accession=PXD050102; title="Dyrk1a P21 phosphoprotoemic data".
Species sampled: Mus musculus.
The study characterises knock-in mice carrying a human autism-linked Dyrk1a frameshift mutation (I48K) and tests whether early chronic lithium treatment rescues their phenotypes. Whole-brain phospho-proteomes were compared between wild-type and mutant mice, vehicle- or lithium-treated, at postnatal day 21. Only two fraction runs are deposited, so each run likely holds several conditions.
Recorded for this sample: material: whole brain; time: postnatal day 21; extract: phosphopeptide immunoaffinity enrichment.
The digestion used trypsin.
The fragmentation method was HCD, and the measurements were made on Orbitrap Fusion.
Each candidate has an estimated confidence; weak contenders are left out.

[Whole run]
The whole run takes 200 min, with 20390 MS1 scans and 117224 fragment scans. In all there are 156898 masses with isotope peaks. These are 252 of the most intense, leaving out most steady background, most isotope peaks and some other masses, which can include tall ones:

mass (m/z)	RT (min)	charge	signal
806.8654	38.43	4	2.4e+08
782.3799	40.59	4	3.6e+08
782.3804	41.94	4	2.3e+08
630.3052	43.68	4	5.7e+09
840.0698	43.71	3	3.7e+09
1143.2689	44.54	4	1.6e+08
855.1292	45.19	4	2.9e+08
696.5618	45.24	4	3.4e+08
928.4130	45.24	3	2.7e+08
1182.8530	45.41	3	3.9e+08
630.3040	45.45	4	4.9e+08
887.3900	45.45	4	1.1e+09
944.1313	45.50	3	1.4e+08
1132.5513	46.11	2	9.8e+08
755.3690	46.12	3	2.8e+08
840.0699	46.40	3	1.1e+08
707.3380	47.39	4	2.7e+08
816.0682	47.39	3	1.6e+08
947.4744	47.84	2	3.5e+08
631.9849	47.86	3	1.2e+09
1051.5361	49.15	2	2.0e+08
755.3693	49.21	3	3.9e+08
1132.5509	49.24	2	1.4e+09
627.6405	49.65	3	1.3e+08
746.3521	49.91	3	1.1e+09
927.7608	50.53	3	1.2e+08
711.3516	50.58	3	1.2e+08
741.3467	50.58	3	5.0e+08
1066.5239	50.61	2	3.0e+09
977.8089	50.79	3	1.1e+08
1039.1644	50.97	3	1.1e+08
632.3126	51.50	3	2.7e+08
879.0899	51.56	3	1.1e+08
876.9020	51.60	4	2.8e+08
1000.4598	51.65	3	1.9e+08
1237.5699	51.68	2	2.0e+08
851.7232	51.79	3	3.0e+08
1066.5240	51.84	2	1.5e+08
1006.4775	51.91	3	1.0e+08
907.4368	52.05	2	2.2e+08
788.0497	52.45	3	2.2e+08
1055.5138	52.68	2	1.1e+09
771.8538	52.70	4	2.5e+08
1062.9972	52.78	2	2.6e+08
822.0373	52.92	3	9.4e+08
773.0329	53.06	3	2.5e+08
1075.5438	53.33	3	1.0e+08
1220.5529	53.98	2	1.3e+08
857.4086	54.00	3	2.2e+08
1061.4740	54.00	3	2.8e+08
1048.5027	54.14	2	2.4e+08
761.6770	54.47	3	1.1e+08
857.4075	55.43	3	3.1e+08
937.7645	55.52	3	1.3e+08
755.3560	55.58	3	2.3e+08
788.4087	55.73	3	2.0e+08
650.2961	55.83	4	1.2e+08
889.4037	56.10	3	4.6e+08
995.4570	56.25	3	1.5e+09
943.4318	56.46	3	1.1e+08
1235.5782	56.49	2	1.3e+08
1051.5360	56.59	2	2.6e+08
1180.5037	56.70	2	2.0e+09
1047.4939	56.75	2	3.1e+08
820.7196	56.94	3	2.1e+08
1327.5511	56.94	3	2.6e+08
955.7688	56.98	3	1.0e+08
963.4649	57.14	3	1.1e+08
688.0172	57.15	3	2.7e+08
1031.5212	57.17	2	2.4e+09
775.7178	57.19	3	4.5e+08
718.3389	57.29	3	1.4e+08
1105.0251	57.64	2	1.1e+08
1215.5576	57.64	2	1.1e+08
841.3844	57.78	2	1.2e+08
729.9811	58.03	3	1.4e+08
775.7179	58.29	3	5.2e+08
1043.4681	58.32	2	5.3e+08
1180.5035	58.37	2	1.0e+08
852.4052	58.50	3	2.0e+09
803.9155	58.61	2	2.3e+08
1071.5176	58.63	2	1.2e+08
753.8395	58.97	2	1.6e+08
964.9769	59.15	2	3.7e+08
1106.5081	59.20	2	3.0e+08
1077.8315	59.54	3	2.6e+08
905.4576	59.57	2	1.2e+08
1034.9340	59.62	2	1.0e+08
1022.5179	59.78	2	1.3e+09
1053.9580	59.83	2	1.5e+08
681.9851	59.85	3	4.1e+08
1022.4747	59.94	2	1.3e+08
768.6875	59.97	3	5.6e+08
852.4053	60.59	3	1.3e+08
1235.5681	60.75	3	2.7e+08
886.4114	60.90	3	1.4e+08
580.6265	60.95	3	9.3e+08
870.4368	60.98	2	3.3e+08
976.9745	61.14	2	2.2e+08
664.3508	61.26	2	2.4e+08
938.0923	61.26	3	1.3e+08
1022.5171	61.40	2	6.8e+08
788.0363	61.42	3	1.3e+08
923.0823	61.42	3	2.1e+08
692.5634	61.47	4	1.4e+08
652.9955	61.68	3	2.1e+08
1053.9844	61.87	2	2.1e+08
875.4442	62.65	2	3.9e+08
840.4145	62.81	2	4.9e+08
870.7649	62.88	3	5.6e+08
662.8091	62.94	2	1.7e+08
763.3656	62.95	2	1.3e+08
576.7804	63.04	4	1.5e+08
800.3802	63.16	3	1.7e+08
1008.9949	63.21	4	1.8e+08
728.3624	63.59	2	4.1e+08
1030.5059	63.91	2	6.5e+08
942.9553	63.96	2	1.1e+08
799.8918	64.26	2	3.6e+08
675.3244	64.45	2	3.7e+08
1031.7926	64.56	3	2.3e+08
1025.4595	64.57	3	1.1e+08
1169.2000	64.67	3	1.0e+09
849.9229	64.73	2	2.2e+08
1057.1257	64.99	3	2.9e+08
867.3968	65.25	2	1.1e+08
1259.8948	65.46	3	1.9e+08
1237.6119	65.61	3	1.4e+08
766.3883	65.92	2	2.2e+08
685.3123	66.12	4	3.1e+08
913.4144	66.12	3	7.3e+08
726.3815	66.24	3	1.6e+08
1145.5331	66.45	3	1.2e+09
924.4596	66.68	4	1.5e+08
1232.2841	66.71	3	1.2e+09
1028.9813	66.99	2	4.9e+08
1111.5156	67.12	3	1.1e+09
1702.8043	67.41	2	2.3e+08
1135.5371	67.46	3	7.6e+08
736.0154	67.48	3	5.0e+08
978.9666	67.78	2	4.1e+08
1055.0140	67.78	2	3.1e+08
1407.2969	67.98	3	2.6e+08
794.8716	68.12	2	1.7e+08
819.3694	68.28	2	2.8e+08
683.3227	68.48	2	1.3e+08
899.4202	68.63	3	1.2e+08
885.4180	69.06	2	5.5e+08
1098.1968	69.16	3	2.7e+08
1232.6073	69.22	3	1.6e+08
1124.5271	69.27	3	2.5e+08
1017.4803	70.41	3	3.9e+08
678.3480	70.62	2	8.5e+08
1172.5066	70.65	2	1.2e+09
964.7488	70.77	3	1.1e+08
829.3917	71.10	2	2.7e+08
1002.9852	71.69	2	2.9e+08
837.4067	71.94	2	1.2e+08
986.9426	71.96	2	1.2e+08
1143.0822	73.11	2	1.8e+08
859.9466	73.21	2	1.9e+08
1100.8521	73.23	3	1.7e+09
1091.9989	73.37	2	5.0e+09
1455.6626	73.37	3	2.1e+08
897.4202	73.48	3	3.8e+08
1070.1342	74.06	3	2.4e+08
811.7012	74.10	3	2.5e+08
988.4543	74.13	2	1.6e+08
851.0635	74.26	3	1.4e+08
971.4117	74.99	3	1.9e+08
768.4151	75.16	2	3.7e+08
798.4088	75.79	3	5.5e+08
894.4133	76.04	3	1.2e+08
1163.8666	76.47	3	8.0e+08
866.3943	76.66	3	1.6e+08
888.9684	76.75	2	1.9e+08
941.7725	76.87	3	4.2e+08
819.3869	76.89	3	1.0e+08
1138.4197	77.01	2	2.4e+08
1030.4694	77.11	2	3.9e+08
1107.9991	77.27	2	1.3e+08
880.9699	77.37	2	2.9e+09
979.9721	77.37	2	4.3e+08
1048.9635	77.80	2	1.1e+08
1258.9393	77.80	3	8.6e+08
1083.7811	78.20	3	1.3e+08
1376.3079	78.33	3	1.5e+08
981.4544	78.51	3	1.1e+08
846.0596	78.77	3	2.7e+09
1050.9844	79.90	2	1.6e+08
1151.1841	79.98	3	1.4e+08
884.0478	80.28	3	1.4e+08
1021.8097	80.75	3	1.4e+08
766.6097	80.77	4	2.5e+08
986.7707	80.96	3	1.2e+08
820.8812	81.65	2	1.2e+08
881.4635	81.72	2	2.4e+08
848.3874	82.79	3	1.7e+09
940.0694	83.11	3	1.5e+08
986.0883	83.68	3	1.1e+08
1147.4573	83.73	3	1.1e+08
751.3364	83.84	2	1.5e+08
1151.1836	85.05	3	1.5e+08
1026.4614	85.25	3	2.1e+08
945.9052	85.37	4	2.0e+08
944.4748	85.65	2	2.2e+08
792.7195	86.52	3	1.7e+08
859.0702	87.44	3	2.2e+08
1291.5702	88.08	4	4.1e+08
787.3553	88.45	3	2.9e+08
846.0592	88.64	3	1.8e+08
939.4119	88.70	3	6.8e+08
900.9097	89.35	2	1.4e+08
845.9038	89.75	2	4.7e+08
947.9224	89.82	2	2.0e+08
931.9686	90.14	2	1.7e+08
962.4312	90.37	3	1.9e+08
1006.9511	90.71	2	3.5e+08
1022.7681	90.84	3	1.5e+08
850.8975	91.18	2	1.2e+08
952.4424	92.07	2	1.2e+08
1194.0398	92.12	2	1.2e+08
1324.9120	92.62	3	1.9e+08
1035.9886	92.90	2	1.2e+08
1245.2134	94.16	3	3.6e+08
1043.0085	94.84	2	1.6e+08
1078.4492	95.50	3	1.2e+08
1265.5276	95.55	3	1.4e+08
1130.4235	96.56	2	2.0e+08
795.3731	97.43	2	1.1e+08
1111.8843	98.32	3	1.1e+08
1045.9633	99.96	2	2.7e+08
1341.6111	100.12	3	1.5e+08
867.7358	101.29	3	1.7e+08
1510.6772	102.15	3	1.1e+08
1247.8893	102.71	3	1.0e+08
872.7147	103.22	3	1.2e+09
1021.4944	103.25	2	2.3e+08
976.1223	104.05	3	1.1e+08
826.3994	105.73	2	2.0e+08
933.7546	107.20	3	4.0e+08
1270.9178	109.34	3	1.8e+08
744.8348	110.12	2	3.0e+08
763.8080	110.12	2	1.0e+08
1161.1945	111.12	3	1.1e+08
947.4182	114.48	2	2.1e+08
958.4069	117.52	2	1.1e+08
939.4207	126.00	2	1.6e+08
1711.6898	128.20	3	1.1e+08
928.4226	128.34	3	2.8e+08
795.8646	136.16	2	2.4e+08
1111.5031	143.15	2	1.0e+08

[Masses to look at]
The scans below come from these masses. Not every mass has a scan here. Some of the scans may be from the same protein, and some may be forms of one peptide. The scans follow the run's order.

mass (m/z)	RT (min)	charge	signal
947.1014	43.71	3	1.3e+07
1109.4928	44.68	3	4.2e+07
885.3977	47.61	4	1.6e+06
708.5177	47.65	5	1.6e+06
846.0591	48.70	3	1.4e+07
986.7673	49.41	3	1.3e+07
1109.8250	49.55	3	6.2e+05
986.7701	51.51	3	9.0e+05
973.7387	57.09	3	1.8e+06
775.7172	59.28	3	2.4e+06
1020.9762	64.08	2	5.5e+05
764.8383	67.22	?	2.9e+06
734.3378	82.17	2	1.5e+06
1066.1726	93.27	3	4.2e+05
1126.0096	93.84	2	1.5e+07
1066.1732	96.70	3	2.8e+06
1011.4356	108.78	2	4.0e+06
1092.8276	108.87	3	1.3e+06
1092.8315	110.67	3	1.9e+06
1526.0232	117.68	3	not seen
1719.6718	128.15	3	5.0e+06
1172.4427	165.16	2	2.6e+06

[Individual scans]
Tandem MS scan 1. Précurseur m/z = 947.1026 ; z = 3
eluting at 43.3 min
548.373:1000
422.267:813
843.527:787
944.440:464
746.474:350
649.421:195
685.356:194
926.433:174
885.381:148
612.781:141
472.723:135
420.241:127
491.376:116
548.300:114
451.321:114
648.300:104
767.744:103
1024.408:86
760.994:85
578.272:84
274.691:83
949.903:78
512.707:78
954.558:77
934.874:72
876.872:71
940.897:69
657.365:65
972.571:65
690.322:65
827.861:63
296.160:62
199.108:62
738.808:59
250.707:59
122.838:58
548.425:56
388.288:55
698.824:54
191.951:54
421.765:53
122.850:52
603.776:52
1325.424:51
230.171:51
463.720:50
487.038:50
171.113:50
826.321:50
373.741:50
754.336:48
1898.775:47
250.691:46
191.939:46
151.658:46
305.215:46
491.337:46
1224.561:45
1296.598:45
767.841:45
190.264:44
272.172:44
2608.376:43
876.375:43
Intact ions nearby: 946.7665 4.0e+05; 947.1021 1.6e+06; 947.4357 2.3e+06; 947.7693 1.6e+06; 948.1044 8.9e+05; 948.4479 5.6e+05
Proposed peptide: [TMTpro]-DGAHSGDPNS[Phospho]ATEEDEPPTPK[TMTpro] (fairly confident); alternatively [TMTpro]-DGAHS[Phospho]GDPNSATEEDEPPTPK[TMTpro] (doubtful)
Source protein: TBC1 domain family member 9B (Tbc1d9b, Q5SVR0)
Peak labels for the first candidate:
451.321,y1
548.373,y2
274.691,y2 2+
649.421,y3
746.474,y4
373.741,y4 2+
843.527,y5
422.267,y5 2+
972.571,y6
420.241,b1
548.300,b3
685.356,b4
944.440,b7
472.723,b7 2+
578.272,b9 2+
954.558,y6-H2O
926.433,b7-H2O
463.720,b7-H2O 2+
1224.561,b10-H3PO4
612.781,b10-H3PO4 2+
648.300,b11-H3PO4 2+
698.824,b12-H3PO4 2+
738.808,b12-H2O 2+
827.861,b14-H3PO4 2+
885.381,b15-H3PO4 2+
949.903,b16-H3PO4 2+
657.365,a4
171.113,PT-CO internal
199.108,PT internal
296.160,PPT internal
305.215,tag ion

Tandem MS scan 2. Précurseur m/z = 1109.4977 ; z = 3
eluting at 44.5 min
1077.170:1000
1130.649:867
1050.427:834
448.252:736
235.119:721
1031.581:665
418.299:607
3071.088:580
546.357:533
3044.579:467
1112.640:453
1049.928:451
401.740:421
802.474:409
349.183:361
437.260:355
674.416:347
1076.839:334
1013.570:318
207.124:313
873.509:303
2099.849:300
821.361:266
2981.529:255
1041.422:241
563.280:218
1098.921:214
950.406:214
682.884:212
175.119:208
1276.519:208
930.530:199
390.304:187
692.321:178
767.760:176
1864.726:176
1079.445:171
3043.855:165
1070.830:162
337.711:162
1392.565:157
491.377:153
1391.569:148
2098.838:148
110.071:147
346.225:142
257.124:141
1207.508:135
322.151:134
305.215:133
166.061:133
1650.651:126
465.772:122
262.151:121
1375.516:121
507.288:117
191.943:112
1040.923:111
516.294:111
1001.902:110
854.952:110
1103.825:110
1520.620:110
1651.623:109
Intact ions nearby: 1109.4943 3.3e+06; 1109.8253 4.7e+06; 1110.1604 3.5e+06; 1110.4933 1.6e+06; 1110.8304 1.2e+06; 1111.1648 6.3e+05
Proposed peptide: [TMTpro]-IQQQAGTVPHSQEEDS[Phospho]QEEEEDVSSR (confident)
Source protein: Transmembrane protein 51 (Tmem51, Q99LG1)
Peak labels:
175.119,y1
262.151,y2
349.183,y3
448.252,y4
563.280,y5
692.321,y6
821.361,y7
950.406,y8
1079.445,y9
1207.508,y10
1098.921,y18 2+
418.299,b1
546.357,b2
674.416,b3
802.474,b4
873.509,b5
930.530,b6
1031.581,b7
1130.649,b8
682.884,b10 2+
854.952,b13 2+
1276.519,y11-H3PO4
1864.726,y16-H3PO4
2098.838,y18-H3PO4
1049.928,y18-H3PO4 2+
1013.570,b7-H2O
1112.640,b8-H2O
390.304,a1
1076.839,prec-H3PO4 3+
1103.825,prec-NH3 3+
207.124,PH-CO internal
235.119,PH internal
257.124,QQ internal
322.151,PHS internal
110.071,immonium H
305.215,tag ion
1050.427,y18-H3PO4 2+ M+1
1077.170,prec-H3PO4 3+ M+1
2099.849,y18-H3PO4 M+1

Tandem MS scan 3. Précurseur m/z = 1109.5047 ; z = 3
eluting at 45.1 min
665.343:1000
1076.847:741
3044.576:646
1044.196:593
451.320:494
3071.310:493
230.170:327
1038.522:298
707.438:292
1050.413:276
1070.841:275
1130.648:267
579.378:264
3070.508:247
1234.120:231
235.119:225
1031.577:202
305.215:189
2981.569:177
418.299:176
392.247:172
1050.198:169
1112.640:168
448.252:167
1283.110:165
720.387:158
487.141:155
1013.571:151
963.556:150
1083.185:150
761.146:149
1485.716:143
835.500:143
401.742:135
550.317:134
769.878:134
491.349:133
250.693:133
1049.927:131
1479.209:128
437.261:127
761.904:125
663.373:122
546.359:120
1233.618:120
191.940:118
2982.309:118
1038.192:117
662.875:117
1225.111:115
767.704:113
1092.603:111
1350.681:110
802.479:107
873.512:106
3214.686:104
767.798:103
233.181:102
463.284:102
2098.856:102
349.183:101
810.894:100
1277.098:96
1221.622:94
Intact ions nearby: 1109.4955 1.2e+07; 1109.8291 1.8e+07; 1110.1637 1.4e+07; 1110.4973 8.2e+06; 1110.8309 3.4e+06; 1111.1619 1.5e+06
The same precursor as scan 2. Shared peaks include scan 2's b1, b2, b4, b5, b7, b8, y3 and y4.
Proposed peptide: [TMTpro]-IQQQAGTVPHSQEEDS[Phospho]QEEEEDVSSR (tentative); alternatively [TMTpro]-IQQQAGTVPHS[Phospho]QEEDSQEEEEDVSSR (doubtful)
Source protein: Transmembrane protein 51 (Tmem51, Q99LG1)
Peak labels for the first candidate:
349.183,y3
448.252,y4
418.299,b1
546.359,b2
802.479,b4
873.512,b5
1031.577,b7
1130.648,b8
2098.856,y18-H3PO4
1049.927,y18-H3PO4 2+
1013.571,b7-H2O
1112.640,b8-H2O
1076.847,prec-H3PO4 3+
305.215,tag ion

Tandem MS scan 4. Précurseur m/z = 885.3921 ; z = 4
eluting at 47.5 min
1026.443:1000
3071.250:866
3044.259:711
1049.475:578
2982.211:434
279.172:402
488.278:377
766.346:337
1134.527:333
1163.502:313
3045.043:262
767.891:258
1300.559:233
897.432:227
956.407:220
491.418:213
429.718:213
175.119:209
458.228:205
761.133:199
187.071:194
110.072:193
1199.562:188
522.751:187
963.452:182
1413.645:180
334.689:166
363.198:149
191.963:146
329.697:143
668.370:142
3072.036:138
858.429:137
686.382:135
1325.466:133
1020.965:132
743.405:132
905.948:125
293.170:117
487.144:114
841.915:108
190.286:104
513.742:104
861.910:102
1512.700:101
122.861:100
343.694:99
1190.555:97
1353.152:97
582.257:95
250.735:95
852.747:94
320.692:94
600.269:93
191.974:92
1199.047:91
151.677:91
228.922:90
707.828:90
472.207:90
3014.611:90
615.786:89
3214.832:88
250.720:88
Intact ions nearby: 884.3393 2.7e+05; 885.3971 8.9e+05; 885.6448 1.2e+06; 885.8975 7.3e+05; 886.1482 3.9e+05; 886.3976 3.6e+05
Proposed peptide: [TMTpro]-GGS[Phospho]PTGDGEEGLGDDQGLVIHHPAEEQC[Carbamidomethyl]HR (confident)
Source protein: Expressed sequence AI854703 (AI854703, Q8BIN3)
Peak labels:
175.119,y1
472.207,y3
600.269,y4
1026.443,y8
1163.502,y9
582.257,y9 2+
1300.559,y10
1413.645,y11
1512.700,y12
841.915,y14 2+
905.948,y15 2+
963.452,y16 2+
1020.965,y17 2+
1049.475,y18 2+
1134.527,y20 2+
1199.047,y21 2+
956.407,b7
897.432,y15-NH3 2+
1190.555,y21-NH3 2+
488.278,b3-H3PO4
686.382,b5-H3PO4
766.346,b5-H2O
743.405,b6-H3PO4
858.429,b7-H3PO4
187.071,GE internal
110.072,immonium H

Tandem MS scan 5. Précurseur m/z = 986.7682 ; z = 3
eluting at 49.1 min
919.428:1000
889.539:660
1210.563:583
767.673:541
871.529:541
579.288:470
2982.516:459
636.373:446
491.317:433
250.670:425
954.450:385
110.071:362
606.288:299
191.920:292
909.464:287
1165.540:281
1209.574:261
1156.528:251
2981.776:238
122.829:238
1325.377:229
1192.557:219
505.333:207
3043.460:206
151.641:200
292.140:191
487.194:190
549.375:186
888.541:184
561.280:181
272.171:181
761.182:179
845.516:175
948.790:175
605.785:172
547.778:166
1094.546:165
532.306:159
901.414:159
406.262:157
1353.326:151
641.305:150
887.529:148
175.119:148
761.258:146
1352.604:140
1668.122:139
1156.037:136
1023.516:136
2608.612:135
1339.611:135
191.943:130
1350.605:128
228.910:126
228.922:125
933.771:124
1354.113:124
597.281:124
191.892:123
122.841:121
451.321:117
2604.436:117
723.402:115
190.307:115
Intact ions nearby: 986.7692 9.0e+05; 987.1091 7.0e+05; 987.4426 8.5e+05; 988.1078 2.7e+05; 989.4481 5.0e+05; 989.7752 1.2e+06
Proposed peptide: [TMTpro]-TVMSGENADEAS[Phospho]TAPGHPQDGSYPR (leaning); alternatively [TMTpro]-TVMSGENADEAST[Phospho]APGHPQDGSYPR (doubtful)
Source protein: Potassium voltage-gated channel subfamily A member 1 (Kcna1, P16388)
Peak labels for the first candidate:
175.119,y1
272.171,y2
579.288,y5
919.428,y8
1210.563,y11
605.785,y11 2+
641.305,y12 2+
406.262,b1
505.333,b2
636.373,b3
723.402,b4
909.464,b6
1023.516,b7
1094.546,b8
1209.574,b9
561.280,y5-H2O
901.414,y8-H2O
1192.557,b9-NH3
292.140,PGH internal
110.071,immonium H

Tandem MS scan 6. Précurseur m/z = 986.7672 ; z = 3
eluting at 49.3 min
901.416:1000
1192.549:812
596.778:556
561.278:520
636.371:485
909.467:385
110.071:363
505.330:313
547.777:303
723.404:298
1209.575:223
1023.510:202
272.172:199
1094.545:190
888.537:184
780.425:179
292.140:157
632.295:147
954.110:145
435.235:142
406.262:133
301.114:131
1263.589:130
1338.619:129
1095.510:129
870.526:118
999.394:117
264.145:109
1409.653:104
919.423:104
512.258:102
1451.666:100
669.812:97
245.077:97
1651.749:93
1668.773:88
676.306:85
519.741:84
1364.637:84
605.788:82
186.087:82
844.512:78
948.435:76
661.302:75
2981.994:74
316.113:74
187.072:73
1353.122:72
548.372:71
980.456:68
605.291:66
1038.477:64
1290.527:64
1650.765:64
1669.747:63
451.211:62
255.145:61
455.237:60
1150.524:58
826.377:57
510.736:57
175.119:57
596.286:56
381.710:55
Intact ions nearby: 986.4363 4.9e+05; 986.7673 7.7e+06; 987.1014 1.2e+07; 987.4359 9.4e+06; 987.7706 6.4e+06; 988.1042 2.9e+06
Proposed peptide: [TMTpro]-TVMSGENADEASTAPGHPQDGS[Phospho]YPR (confident)
Source protein: Potassium voltage-gated channel subfamily A member 1 (Kcna1, P16388)
Peak labels:
175.119,y1
272.172,y2
435.235,y3
999.394,y8
1290.527,y11
406.262,b1
505.330,b2
636.371,b3
723.404,b4
780.425,b5
909.467,b6
1023.510,b7
1094.545,b8
1209.575,b9
1338.619,b10
1409.653,b11
1668.773,b14
980.456,b17 2+
1150.524,b20 2+
255.145,y2-NH3
561.278,y5-H3PO4
676.306,y6-H3PO4
901.416,y8-H3PO4
451.211,y8-H3PO4 2+
1038.477,y9-H3PO4
519.741,y9-H3PO4 2+
596.778,y11-H3PO4 2+
1263.589,y12-H3PO4
632.295,y12-H3PO4 2+
1364.637,y13-H3PO4
1451.666,y14-H3PO4
826.377,y16-H3PO4 2+
1192.549,b9-NH3
1650.765,b14-H2O
1651.749,b14-NH3
954.110,prec-H3PO4 3+
186.087,NA internal
187.072,GE internal
245.077,DE internal
292.140,PGH internal
301.114,GEN internal
316.113,ADE internal
110.071,immonium H

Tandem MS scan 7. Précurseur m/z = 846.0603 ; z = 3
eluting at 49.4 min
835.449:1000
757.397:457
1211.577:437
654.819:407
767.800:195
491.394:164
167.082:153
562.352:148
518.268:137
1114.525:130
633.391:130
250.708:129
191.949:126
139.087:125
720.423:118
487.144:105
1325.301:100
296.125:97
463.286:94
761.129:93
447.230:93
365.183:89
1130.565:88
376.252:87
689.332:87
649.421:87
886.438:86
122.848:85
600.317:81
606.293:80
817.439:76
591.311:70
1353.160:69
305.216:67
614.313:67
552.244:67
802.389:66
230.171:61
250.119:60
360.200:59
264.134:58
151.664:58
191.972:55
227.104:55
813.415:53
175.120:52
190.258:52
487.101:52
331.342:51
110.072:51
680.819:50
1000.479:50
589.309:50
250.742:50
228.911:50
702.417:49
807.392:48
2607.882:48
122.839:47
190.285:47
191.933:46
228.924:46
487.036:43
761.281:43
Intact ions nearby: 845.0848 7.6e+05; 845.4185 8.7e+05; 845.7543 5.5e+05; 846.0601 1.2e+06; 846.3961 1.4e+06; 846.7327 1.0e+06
Proposed peptide: [TMTpro]-ASVASDPES[Phospho]PPGGNEPAAASGQR (confident)
Source protein: mRNA cap guanine-N(7) methyltransferase (Rnmt, Q9D0L8)
Peak labels:
175.120,y1
360.200,y3
447.230,y4
518.268,y5
589.309,y6
757.397,y8
886.438,y9
1000.479,y10
1114.525,y12
1211.577,y13
606.293,y13 2+
654.819,y14 2+
376.252,b1
463.286,b2
562.352,b3
633.391,b4
720.423,b5
835.449,b6
689.332,y15-H3PO4 2+
702.417,b5-H2O
817.439,b6-H2O
1130.565,b9-H3PO4
227.104,PE internal
552.244,PPGGNE internal
305.216,tag ion

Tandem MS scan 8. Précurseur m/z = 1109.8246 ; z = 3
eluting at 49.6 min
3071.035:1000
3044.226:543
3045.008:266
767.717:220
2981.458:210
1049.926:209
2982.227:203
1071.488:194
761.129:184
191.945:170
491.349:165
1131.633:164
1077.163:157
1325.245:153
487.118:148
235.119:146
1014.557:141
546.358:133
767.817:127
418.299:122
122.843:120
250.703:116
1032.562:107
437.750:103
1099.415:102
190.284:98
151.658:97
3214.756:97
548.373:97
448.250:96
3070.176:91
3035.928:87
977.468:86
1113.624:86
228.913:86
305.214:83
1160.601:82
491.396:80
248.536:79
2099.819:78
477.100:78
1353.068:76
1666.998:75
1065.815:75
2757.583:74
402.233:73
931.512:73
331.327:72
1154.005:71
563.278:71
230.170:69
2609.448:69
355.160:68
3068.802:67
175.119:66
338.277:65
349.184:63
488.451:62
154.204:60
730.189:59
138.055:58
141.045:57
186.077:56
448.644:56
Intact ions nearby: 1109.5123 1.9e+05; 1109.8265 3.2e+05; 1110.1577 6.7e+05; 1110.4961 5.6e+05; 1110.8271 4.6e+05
Proposed peptide: [TMTpro]-IQQ[Deamidated]QAGT[Phospho]VPHSQEEDSQEEEEDVSSR (tentative); alternatively [TMTpro]-IQQQ[Deamidated]AGT[Phospho]VPHSQEEDSQEEEEDVSSR (tentative)
Source protein: Transmembrane protein 51 (Tmem51, Q99LG1), if the peptide is right
Peak labels for the first candidate:
175.119,y1
349.184,y3
448.250,y4
563.278,y5
418.299,b1
546.358,b2
931.512,b6
2099.819,y18-NH3
1049.926,y18-H2O 2+
1014.557,b7-H3PO4
1113.624,b8-H3PO4
1077.163,prec-H3PO4 3+
305.214,tag ion

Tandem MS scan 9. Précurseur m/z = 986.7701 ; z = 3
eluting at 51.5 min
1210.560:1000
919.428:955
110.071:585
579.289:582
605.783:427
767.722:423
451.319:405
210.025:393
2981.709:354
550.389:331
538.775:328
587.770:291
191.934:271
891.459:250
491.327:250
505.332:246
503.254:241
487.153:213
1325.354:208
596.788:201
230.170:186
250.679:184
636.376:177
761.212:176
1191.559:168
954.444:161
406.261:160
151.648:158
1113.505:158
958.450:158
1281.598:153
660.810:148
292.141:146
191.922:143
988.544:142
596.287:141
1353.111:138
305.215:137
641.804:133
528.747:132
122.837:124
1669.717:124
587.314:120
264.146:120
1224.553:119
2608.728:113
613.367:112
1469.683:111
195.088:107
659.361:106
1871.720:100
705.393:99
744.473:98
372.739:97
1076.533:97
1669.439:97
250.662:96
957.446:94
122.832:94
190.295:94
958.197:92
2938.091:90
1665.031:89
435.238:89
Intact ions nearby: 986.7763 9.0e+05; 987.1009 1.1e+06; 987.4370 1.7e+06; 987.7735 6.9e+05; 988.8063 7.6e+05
The same precursor as scan 6, but 2 min later. A modification may sit on another residue here, which would move the fragments between the two sites. Shared peaks include scan 6's b1, b2, b3 and y3.
Proposed peptide: [TMTpro]-TVMS[Phospho]GENADEASTAPGHPQDGSYPR (confident)
Source protein: Potassium voltage-gated channel subfamily A member 1 (Kcna1, P16388)
Peak labels:
435.238,y3
579.289,y5
919.428,y8
528.747,y9 2+
1113.505,y10
1210.560,y11
605.783,y11 2+
1281.598,y12
1469.683,y14
406.261,b1
505.332,b2
636.376,b3
705.393,b4-H3PO4
891.459,b6-H3PO4
1076.533,b8-H3PO4
1191.559,b9-H3PO4
195.088,GH internal
292.141,PGH internal
110.071,immonium H
305.215,tag ion

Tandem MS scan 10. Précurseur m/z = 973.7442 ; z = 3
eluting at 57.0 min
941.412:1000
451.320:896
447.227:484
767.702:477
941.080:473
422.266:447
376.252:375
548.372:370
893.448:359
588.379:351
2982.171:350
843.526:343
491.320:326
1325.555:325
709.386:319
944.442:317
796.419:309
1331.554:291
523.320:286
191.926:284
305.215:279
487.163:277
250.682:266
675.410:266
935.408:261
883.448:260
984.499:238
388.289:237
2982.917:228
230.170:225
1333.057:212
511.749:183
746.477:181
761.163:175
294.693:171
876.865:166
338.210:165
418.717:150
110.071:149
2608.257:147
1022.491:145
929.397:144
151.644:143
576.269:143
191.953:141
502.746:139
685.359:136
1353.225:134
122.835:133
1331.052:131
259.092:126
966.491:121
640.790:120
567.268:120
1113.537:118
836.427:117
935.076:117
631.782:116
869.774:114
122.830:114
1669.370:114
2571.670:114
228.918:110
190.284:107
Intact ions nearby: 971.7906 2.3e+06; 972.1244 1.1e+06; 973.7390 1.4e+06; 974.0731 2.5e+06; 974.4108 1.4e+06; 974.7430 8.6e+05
Proposed peptide: [TMTpro]-AFGESSTES[Phospho]DEDEEEGC[Carbamidomethyl]SHK[TMTpro] as its M+1 isotope (fairly confident)
Source protein: E3 ubiquitin-protein ligase PPP1R11 (Ppp1r11, A5A4Y9)
Peak labels:
451.320,y1
588.379,y2
294.693,y2 2+
675.410,y3
338.210,y3 2+
376.252,b1
523.320,b2
709.386,b4
796.419,b5
883.448,b6
984.499,b7
1113.537,b8
502.746,y6-NH3 2+
567.268,y7-NH3 2+
631.782,y8-NH3 2+
966.491,b7-H2O
110.071,immonium H
305.215,tag ion

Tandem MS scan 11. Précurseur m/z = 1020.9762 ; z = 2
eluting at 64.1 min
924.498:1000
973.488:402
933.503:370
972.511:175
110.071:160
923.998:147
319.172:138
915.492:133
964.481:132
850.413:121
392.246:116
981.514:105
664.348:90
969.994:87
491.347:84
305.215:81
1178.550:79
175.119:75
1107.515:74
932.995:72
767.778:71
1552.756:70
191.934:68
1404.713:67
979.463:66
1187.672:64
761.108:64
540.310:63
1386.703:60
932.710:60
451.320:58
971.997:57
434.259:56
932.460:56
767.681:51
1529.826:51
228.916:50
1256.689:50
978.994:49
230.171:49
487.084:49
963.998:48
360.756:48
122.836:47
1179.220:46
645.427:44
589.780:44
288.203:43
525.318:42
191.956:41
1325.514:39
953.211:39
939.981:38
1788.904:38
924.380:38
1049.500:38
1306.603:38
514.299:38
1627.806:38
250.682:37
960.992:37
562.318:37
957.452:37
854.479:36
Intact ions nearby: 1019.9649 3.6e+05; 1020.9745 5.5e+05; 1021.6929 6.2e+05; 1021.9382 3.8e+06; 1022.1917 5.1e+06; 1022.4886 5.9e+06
Proposed peptide: [TMTpro]-ETEGEEQAQLLHVS[Phospho]S (leaning)
Source protein: Potassium voltage-gated channel subfamily A member 1 (Kcna1, P16388), if the peptide is right
Peak labels:
434.259,b1
664.348,b3
850.413,b5
979.463,b6
1107.515,b7
1178.550,b8
1306.603,b9
971.997,prec-H3PO4 2+
110.071,immonium H
305.215,tag ion

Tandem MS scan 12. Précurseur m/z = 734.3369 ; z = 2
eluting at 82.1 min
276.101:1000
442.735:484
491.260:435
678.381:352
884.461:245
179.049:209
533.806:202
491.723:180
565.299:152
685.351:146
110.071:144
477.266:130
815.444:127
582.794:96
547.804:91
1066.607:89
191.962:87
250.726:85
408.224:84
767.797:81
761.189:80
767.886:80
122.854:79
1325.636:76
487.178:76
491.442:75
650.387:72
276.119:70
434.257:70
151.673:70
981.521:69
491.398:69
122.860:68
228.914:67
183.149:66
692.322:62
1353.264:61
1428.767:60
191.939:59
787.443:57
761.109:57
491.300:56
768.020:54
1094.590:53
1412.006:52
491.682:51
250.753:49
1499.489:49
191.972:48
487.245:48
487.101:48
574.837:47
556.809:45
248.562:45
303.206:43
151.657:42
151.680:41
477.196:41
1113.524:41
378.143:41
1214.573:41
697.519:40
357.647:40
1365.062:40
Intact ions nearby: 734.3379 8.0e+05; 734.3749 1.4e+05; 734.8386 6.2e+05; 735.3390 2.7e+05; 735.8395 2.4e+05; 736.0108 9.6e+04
Proposed peptide: [TMTpro]-EMLHS[Phospho]PLPC[Carbamidomethyl] (confident)
Source protein: NAD(+) hydrolase SARM1 (Sarm1, Q6PDS3)
Peak labels:
179.049,y1
276.101,y2
434.257,b1
565.299,b2
678.381,b3
815.444,b4
408.224,b4 2+
491.723,b5 2+
692.322,y6-H3PO4
884.461,b5-H3PO4
442.735,b5-H3PO4 2+
981.521,b6-H3PO4
491.260,b6-H3PO4 2+
1094.590,b7-H3PO4
547.804,b7-H3PO4 2+
650.387,a3
787.443,a4
685.351,prec-H3PO4 2+
378.143,S[Phospho]PL internal
110.071,immonium H

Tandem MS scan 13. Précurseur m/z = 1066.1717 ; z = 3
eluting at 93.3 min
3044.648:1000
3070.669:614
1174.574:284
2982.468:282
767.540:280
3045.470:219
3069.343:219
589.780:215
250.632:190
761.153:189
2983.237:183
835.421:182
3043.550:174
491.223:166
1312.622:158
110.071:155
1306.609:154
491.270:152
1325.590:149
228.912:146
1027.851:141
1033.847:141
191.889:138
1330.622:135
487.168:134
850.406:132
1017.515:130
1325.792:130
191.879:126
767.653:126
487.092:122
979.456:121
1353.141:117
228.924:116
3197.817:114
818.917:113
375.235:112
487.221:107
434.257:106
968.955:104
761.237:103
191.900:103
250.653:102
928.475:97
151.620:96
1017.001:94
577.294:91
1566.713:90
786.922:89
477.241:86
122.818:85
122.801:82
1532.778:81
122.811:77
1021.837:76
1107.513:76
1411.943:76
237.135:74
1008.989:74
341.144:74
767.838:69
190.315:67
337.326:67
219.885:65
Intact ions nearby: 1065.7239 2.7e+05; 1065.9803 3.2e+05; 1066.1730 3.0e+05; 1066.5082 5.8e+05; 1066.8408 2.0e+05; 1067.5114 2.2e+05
Proposed peptide: [TMTpro]-ETEGEEQAQLLHVSS[Phospho]PNLASDSDLSR (fairly confident)
Source protein: Potassium voltage-gated channel subfamily A member 1 (Kcna1, P16388)
Peak labels:
375.235,y3
577.294,y5
1174.574,y11
434.257,b1
850.406,b5
979.456,b6
1107.513,b7
1306.609,b9
1532.778,b11
835.421,b12 2+
928.475,b14 2+
1330.622,y13-H3PO4
110.071,immonium H

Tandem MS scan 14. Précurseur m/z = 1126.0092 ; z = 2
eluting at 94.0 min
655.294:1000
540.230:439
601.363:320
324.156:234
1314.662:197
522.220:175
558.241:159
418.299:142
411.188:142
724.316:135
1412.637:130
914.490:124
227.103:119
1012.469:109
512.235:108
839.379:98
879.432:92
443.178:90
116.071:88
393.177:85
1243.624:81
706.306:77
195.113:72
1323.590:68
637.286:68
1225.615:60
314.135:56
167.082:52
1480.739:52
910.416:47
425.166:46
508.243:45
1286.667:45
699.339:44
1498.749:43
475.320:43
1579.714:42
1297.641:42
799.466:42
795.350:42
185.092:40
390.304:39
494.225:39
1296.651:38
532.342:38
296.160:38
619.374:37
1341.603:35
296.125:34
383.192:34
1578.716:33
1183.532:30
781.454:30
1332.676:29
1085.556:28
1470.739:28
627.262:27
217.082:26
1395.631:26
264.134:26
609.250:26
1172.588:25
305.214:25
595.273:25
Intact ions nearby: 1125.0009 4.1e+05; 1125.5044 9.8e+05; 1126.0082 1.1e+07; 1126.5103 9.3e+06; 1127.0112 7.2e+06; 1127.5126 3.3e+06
Proposed peptide: [TMTpro]-LGGS[Phospho]PTNGNSAAPSPPESEP as its M+1 isotope (fairly confident)
Source protein: Diphosphoinositol polyphosphate phosphohydrolase 3-alpha (Nudt10, P0C027)
Peak labels:
116.071,y1
558.241,y5
655.294,y6
839.379,y8
910.416,y9
418.299,b1
475.320,b2
532.342,b3
699.339,b4
227.103,y2-H2O
314.135,y3-H2O
443.178,y4-H2O
540.230,y5-H2O
637.286,y6-H2O
724.316,y7-H2O
601.363,b4-H3PO4
799.466,b6-H3PO4
879.432,b6-H2O
1323.590,b11-NH3
1578.716,b14-NH3
390.304,a1
167.082,PS-H2O internal
185.092,PS internal
195.113,PP internal
217.082,ES internal
324.156,PPE internal
411.188,SPPE internal
508.243,PSPPE internal
595.273,PSPPES internal
305.214,tag ion
1579.714,b14-NH3 M+1

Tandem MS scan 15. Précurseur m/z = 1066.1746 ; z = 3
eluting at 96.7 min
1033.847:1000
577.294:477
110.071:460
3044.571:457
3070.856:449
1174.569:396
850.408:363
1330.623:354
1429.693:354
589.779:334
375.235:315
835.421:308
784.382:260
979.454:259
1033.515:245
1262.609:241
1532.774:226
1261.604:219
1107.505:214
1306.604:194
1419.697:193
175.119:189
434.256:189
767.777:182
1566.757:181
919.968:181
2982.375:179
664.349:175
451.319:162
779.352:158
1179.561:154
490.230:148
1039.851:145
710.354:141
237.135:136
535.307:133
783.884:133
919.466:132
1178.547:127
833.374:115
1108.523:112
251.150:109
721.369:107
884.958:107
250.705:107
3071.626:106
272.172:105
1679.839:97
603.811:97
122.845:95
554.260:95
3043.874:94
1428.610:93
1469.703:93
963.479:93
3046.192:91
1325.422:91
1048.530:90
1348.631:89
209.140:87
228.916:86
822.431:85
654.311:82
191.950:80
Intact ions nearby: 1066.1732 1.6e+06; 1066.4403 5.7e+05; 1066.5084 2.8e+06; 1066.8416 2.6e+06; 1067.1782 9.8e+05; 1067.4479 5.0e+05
The same precursor as scan 13, but 3 min later. A modification may sit on another residue here, which would move the fragments between the two sites. Shared peaks include that scan's b6, b7, b9, b11, b12 2+, y3, y5 and y11.
Proposed peptide: [TMTpro]-ETEGEEQAQLLHVS[Phospho]SPNLASDSDLSR (fairly confident)
Source protein: Potassium voltage-gated channel subfamily A member 1 (Kcna1, P16388)
Peak labels:
175.119,y1
375.235,y3
577.294,y5
779.352,y7
963.479,y9
1174.569,y11
1261.604,y12
1428.610,y13
434.256,b1
535.307,b2
664.349,b3
721.369,b4
850.408,b5
979.454,b6
1107.505,b7
1178.547,b8
1306.604,b9
1419.697,b10
1532.774,b11
835.421,b12 2+
884.958,b13 2+
833.374,y8-NH3
1330.623,y13-H3PO4
1429.693,y14-H3PO4
1566.757,y15-H3PO4
783.884,y15-H3PO4 2+
1679.839,y16-H3PO4
919.466,b14-H3PO4 2+
1108.523,b17-H2O 2+
1033.515,prec-H3PO4 3+
209.140,HV-CO internal
237.135,HV internal
251.150,LH internal
110.071,immonium H
919.968,b14-H3PO4 2+ M+1
1179.561,b8 M+1
1262.609,y12 M+1

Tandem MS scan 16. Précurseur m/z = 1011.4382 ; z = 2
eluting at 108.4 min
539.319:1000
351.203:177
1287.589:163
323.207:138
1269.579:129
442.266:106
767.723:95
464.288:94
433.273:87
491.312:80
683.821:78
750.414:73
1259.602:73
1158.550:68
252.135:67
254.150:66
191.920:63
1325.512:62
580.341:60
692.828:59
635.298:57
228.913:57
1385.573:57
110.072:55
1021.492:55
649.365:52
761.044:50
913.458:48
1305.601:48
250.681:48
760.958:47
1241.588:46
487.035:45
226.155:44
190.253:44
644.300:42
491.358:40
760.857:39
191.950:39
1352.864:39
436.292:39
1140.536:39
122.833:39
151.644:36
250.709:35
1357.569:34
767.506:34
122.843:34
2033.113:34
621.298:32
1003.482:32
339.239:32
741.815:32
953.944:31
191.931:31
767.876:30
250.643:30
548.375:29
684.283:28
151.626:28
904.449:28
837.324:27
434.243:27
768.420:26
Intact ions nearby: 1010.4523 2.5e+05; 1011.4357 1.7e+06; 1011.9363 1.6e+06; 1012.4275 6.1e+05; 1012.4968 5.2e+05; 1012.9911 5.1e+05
Proposed peptide: [TMTpro]-QFSTS[Phospho]S[Phospho]DHEPPGVLG (tentative); alternatively [TMTpro]-QFS[Phospho]TSS[Phospho]DHEPPGVLG (doubtful); alternatively [TMTpro]-QFS[Phospho]TS[Phospho]SDHEPPGVLG (doubtful)
Source protein: TBC1 domain family member 9B (Tbc1d9b, Q5SVR0)
Peak labels for the first candidate:
442.266,y5
539.319,y6
433.273,b1
580.341,b2
768.420,b4
649.365,b3-H2O
750.414,b4-H2O
1385.573,b9-H3PO4
741.815,b10-H3PO4 2+
252.135,PPG internal
254.150,PGV internal
351.203,PPGV internal
464.288,PPGVL internal
110.072,immonium H

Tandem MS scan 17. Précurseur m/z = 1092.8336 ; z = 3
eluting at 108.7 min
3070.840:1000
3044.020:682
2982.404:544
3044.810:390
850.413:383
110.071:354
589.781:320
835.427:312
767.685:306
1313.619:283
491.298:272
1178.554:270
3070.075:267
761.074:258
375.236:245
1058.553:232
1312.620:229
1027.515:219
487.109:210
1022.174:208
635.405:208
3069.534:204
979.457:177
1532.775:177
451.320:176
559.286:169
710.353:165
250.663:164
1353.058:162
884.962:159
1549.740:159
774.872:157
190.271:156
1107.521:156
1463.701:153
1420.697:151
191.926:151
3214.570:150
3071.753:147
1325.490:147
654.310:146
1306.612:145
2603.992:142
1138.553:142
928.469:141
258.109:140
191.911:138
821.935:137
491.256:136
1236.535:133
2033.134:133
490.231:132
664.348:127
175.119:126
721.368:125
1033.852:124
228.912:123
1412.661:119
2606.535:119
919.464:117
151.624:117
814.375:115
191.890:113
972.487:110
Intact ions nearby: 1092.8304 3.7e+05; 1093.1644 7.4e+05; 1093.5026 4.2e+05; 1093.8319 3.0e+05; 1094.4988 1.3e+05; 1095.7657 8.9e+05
Compared with scan 15, the neutral mass is about 79.98 Da heavier. Recurring here: that scan's b7, b8, b9, b11, b12 2+, b13 2+, y1 and y3.
Proposed peptide: [TMTpro]-ETEGEEQAQLLHVSSPNLAS[Phospho]DS[Phospho]DLSR (fairly confident); alternatively [TMTpro]-ETEGEEQAQLLHVS[Phospho]SPNLASDS[Phospho]DLSR (doubtful); alternatively [TMTpro]-ETEGEEQAQLLHVSS[Phospho]PNLASDS[Phospho]DLSR (doubtful)
Source protein: Potassium voltage-gated channel subfamily A member 1 (Kcna1, P16388)
Peak labels for the first candidate:
175.119,y1
375.236,y3
664.348,b3
721.368,b4
850.413,b5
979.457,b6
1107.521,b7
1178.554,b8
1306.612,b9
1532.775,b11
835.427,b12 2+
884.962,b13 2+
928.469,b14 2+
559.286,y5-H3PO4
1236.535,y11-H3PO4
919.464,b14-H2O 2+
110.071,immonium H

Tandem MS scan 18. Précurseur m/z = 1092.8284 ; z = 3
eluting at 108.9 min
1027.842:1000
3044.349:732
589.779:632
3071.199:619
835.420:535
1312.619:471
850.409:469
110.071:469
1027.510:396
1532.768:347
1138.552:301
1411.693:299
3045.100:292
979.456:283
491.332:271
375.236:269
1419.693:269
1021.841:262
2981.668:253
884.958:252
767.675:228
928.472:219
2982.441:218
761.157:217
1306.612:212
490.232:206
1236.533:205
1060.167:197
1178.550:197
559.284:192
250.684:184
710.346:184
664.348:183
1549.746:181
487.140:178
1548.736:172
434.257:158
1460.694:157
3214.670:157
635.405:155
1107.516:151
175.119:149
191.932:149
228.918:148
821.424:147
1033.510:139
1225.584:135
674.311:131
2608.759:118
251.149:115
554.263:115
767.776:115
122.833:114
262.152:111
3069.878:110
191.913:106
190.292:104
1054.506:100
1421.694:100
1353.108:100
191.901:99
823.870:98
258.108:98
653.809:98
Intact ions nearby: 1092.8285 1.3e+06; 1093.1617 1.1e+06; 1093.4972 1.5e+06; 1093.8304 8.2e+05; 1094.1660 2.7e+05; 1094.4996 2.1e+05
The same precursor as scan 17 and at about the same time. The peaks in common include that scan's b8, b9, b11, b12 2+, b13 2+, b14 2+, y1 and y3.
Proposed peptide: [TMTpro]-ETEGEEQAQLLHVSSPNLAS[Phospho]DS[Phospho]DLSR (fairly confident); alternatively [TMTpro]-ETEGEEQAQLLHVSS[Phospho]PNLASDS[Phospho]DLSR (doubtful)
Source protein: Potassium voltage-gated channel subfamily A member 1 (Kcna1, P16388)
Peak labels for the first candidate:
175.119,y1
262.152,y2
375.236,y3
434.257,b1
664.348,b3
850.409,b5
979.456,b6
1107.516,b7
1178.550,b8
1306.612,b9
1419.693,b10
1532.768,b11
835.420,b12 2+
884.958,b13 2+
928.472,b14 2+
559.284,y5-H3PO4
674.311,y6-H3PO4
1236.533,y11-H3PO4
823.870,y15-H3PO4 2+
1060.167,prec-H3PO4 3+
110.071,immonium H

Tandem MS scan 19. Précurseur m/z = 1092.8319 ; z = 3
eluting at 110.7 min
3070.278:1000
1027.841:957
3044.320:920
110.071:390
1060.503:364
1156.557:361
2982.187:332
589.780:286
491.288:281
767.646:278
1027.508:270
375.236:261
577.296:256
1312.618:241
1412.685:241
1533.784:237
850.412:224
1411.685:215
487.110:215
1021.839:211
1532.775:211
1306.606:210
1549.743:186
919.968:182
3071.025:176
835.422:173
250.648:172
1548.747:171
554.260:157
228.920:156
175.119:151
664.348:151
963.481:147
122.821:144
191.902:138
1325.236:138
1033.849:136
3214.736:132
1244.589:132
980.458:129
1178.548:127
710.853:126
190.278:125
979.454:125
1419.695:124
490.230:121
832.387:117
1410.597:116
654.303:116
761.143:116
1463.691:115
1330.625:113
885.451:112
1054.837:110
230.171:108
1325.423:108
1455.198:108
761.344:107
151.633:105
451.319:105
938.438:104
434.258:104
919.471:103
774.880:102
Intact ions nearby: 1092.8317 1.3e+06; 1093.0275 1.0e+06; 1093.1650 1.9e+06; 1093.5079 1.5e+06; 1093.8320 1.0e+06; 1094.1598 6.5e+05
Same precursor as scan 17, but 2 min later. A modification may sit on another residue here, which would move the fragments between the two sites. Shared peaks include that scan's b5, b6, b8, b9, b11, b12 2+, y1 and y3.
Proposed peptide: [TMTpro]-ETEGEEQAQLLHVS[Phospho]SPNLAS[Phospho]DSDLSR (tentative); alternatively [TMTpro]-ETEGEEQAQLLHVSS[Phospho]PNLAS[Phospho]DSDLSR (doubtful)
Source protein: Potassium voltage-gated channel subfamily A member 1 (Kcna1, P16388)
Peak labels for the first candidate:
175.119,y1
375.236,y3
577.296,y5
434.258,b1
664.348,b3
850.412,b5
979.454,b6
1178.548,b8
1306.606,b9
1419.695,b10
1532.775,b11
835.422,b12 2+
1060.503,b16 2+
761.344,y7-H3PO4
1156.557,y11-H3PO4
1410.597,y13-H3PO4
919.471,b14-H3PO4 2+
110.071,immonium H
919.968,b14-H3PO4 2+ M+1
980.458,b6 M+1
1533.784,b11 M+1

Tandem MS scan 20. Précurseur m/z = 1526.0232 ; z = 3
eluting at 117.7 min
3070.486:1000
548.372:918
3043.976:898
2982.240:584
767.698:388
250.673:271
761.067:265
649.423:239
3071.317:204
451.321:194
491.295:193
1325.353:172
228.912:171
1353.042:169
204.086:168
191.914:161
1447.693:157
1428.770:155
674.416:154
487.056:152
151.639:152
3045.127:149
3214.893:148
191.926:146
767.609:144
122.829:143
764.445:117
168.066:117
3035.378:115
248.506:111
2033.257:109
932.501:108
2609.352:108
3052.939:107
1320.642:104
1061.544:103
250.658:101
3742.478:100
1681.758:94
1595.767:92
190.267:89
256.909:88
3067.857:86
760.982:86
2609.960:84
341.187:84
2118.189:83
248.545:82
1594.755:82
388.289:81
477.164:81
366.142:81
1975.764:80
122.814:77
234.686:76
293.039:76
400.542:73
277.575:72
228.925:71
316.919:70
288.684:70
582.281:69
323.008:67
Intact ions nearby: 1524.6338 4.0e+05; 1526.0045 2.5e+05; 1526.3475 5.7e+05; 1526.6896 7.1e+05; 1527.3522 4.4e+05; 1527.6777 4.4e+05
Proposed peptide: [TMTpro]-QQLEEEEEQFSGVQM[Oxidation]DENVLNANS[Phospho]EEEM[Oxidation]EDTPK[TMTpro] (leaning); alternatively [TMTpro]-QQLEEEEEQFS[Phospho]GVQM[Oxidation]DENVLNANSEEEM[Oxidation]EDTPK[TMTpro] (doubtful)
Source protein: DnaJ homolog subfamily C member 21 (Dnajc21, E9Q8D0)
Peak labels for the first candidate:
451.321,y1
548.372,y2
649.423,y3
764.445,y4
2982.240,y23
674.416,b3
932.501,b5
1061.544,b6
1447.693,b9
1594.755,b10
1681.758,b11
1595.767,b10 M+1

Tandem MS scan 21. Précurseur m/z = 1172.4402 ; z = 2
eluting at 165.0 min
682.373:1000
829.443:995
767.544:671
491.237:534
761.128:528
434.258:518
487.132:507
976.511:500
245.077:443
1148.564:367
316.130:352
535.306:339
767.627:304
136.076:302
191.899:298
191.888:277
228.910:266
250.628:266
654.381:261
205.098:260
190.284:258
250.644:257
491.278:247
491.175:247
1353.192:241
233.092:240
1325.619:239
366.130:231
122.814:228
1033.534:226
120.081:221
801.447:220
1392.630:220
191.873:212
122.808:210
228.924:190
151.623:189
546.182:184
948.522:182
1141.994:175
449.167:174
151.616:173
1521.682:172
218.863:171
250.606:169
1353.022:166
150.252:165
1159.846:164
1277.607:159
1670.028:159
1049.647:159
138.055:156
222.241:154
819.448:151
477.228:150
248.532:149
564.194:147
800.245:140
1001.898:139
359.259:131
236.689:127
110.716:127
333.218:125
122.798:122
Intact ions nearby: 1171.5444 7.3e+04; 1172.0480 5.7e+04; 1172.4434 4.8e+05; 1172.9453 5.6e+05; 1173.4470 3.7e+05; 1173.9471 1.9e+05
Proposed peptide: [TMTpro]-ETFFFGDEDEDDES[Phospho]YD (confident)
Source protein: Cullin-9 (Cul9, Q80TT8)
Peak labels:
434.258,b1
535.306,b2
682.373,b3
829.443,b4
976.511,b5
1033.534,b6
1148.564,b7
1277.607,b8
1392.630,b9
1521.682,b10
366.130,y3-H3PO4
654.381,a3
801.447,a4
948.522,a5
449.167,FGDE internal
120.081,immonium F
136.076,immonium Y

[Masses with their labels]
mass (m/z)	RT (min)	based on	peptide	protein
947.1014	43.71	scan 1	[TMTpro]-DGAHSGDPNS[Phospho]ATEEDEPPTPK[TMTpro] (site uncertain)	Tbc1d9b
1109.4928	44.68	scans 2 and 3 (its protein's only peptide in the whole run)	[TMTpro]-IQQQAGTVPHSQEEDS[Phospho]QEEEEDVSSR	Tmem51 (rests on one peptide)
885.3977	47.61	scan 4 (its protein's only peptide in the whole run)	[TMTpro]-GGS[Phospho]PTGDGEEGLGDDQGLVIHHPAEEQC[Carbamidomethyl]HR	Expressed sequence AI854703 (Q8BIN3) (rests on one peptide)
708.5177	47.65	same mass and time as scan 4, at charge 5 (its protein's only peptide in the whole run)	[TMTpro]-GGS[Phospho]PTGDGEEGLGDDQGLVIHHPAEEQC[Carbamidomethyl]HR	Expressed sequence AI854703 (Q8BIN3) (rests on one peptide)
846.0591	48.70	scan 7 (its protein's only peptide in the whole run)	[TMTpro]-ASVASDPES[Phospho]PPGGNEPAAASGQR	Rnmt (rests on one peptide)
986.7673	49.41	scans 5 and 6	[TMTpro]-TVMSGENADEASTAPGHPQDGS[Phospho]YPR	Kcna1
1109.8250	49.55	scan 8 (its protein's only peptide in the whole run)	[TMTpro]-IQQ[Deamidated]QAGT[Phospho]VPHSQEEDSQEEEEDVSSR (only a guess)	Tmem51, if the peptide is right (rests on one peptide)
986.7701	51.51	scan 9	[TMTpro]-TVMS[Phospho]GENADEASTAPGHPQDGSYPR	Kcna1
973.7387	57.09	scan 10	[TMTpro]-AFGESSTES[Phospho]DEDEEEGC[Carbamidomethyl]SHK[TMTpro] as its M+1 isotope	Ppp1r11
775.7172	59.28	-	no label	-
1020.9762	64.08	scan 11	[TMTpro]-ETEGEEQAQLLHVS[Phospho]S (uncertain)	Kcna1, if the peptide is right
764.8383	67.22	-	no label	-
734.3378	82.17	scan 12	[TMTpro]-EMLHS[Phospho]PLPC[Carbamidomethyl]	Sarm1
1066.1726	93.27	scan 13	[TMTpro]-ETEGEEQAQLLHVSS[Phospho]PNLASDSDLSR	Kcna1
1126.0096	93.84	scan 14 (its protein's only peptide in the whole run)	[TMTpro]-LGGS[Phospho]PTNGNSAAPSPPESEP as its M+1 isotope	Nudt10 (rests on one peptide)
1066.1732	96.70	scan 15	[TMTpro]-ETEGEEQAQLLHVS[Phospho]SPNLASDSDLSR	Kcna1
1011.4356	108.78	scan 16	[TMTpro]-QFSTS[Phospho]S[Phospho]DHEPPGVLG (site uncertain)	Tbc1d9b
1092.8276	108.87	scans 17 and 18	[TMTpro]-ETEGEEQAQLLHVSSPNLAS[Phospho]DS[Phospho]DLSR (site uncertain)	Kcna1
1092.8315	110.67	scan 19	[TMTpro]-ETEGEEQAQLLHVS[Phospho]SPNLAS[Phospho]DSDLSR (site uncertain)	Kcna1
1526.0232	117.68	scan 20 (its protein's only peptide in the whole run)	[TMTpro]-QQLEEEEEQFSGVQM[Oxidation]DENVLNANS[Phospho]EEEM[Oxidation]EDTPK[TMTpro] (site uncertain)	Dnajc21 (rests on one peptide)
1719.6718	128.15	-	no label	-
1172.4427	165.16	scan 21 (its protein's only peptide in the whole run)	[TMTpro]-ETFFFGDEDEDDES[Phospho]YD	Cul9 (rests on one peptide)

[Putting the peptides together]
- Scans 1 and 16: 2 peptides of TBC1 domain family member 9B (Tbc1d9b, Q5SVR0). These scans cover residues 1081-1101 and 1249-1263 of its 1263 residues.
- Scans 5, 6, 9, 13, 15, 17, 18 and 19: 2 peptides of Potassium voltage-gated channel subfamily A member 1 (Kcna1, P16388). These scans cover residues 2-26 and 418-443 of its 495 residues. Scan 11 may belong here too.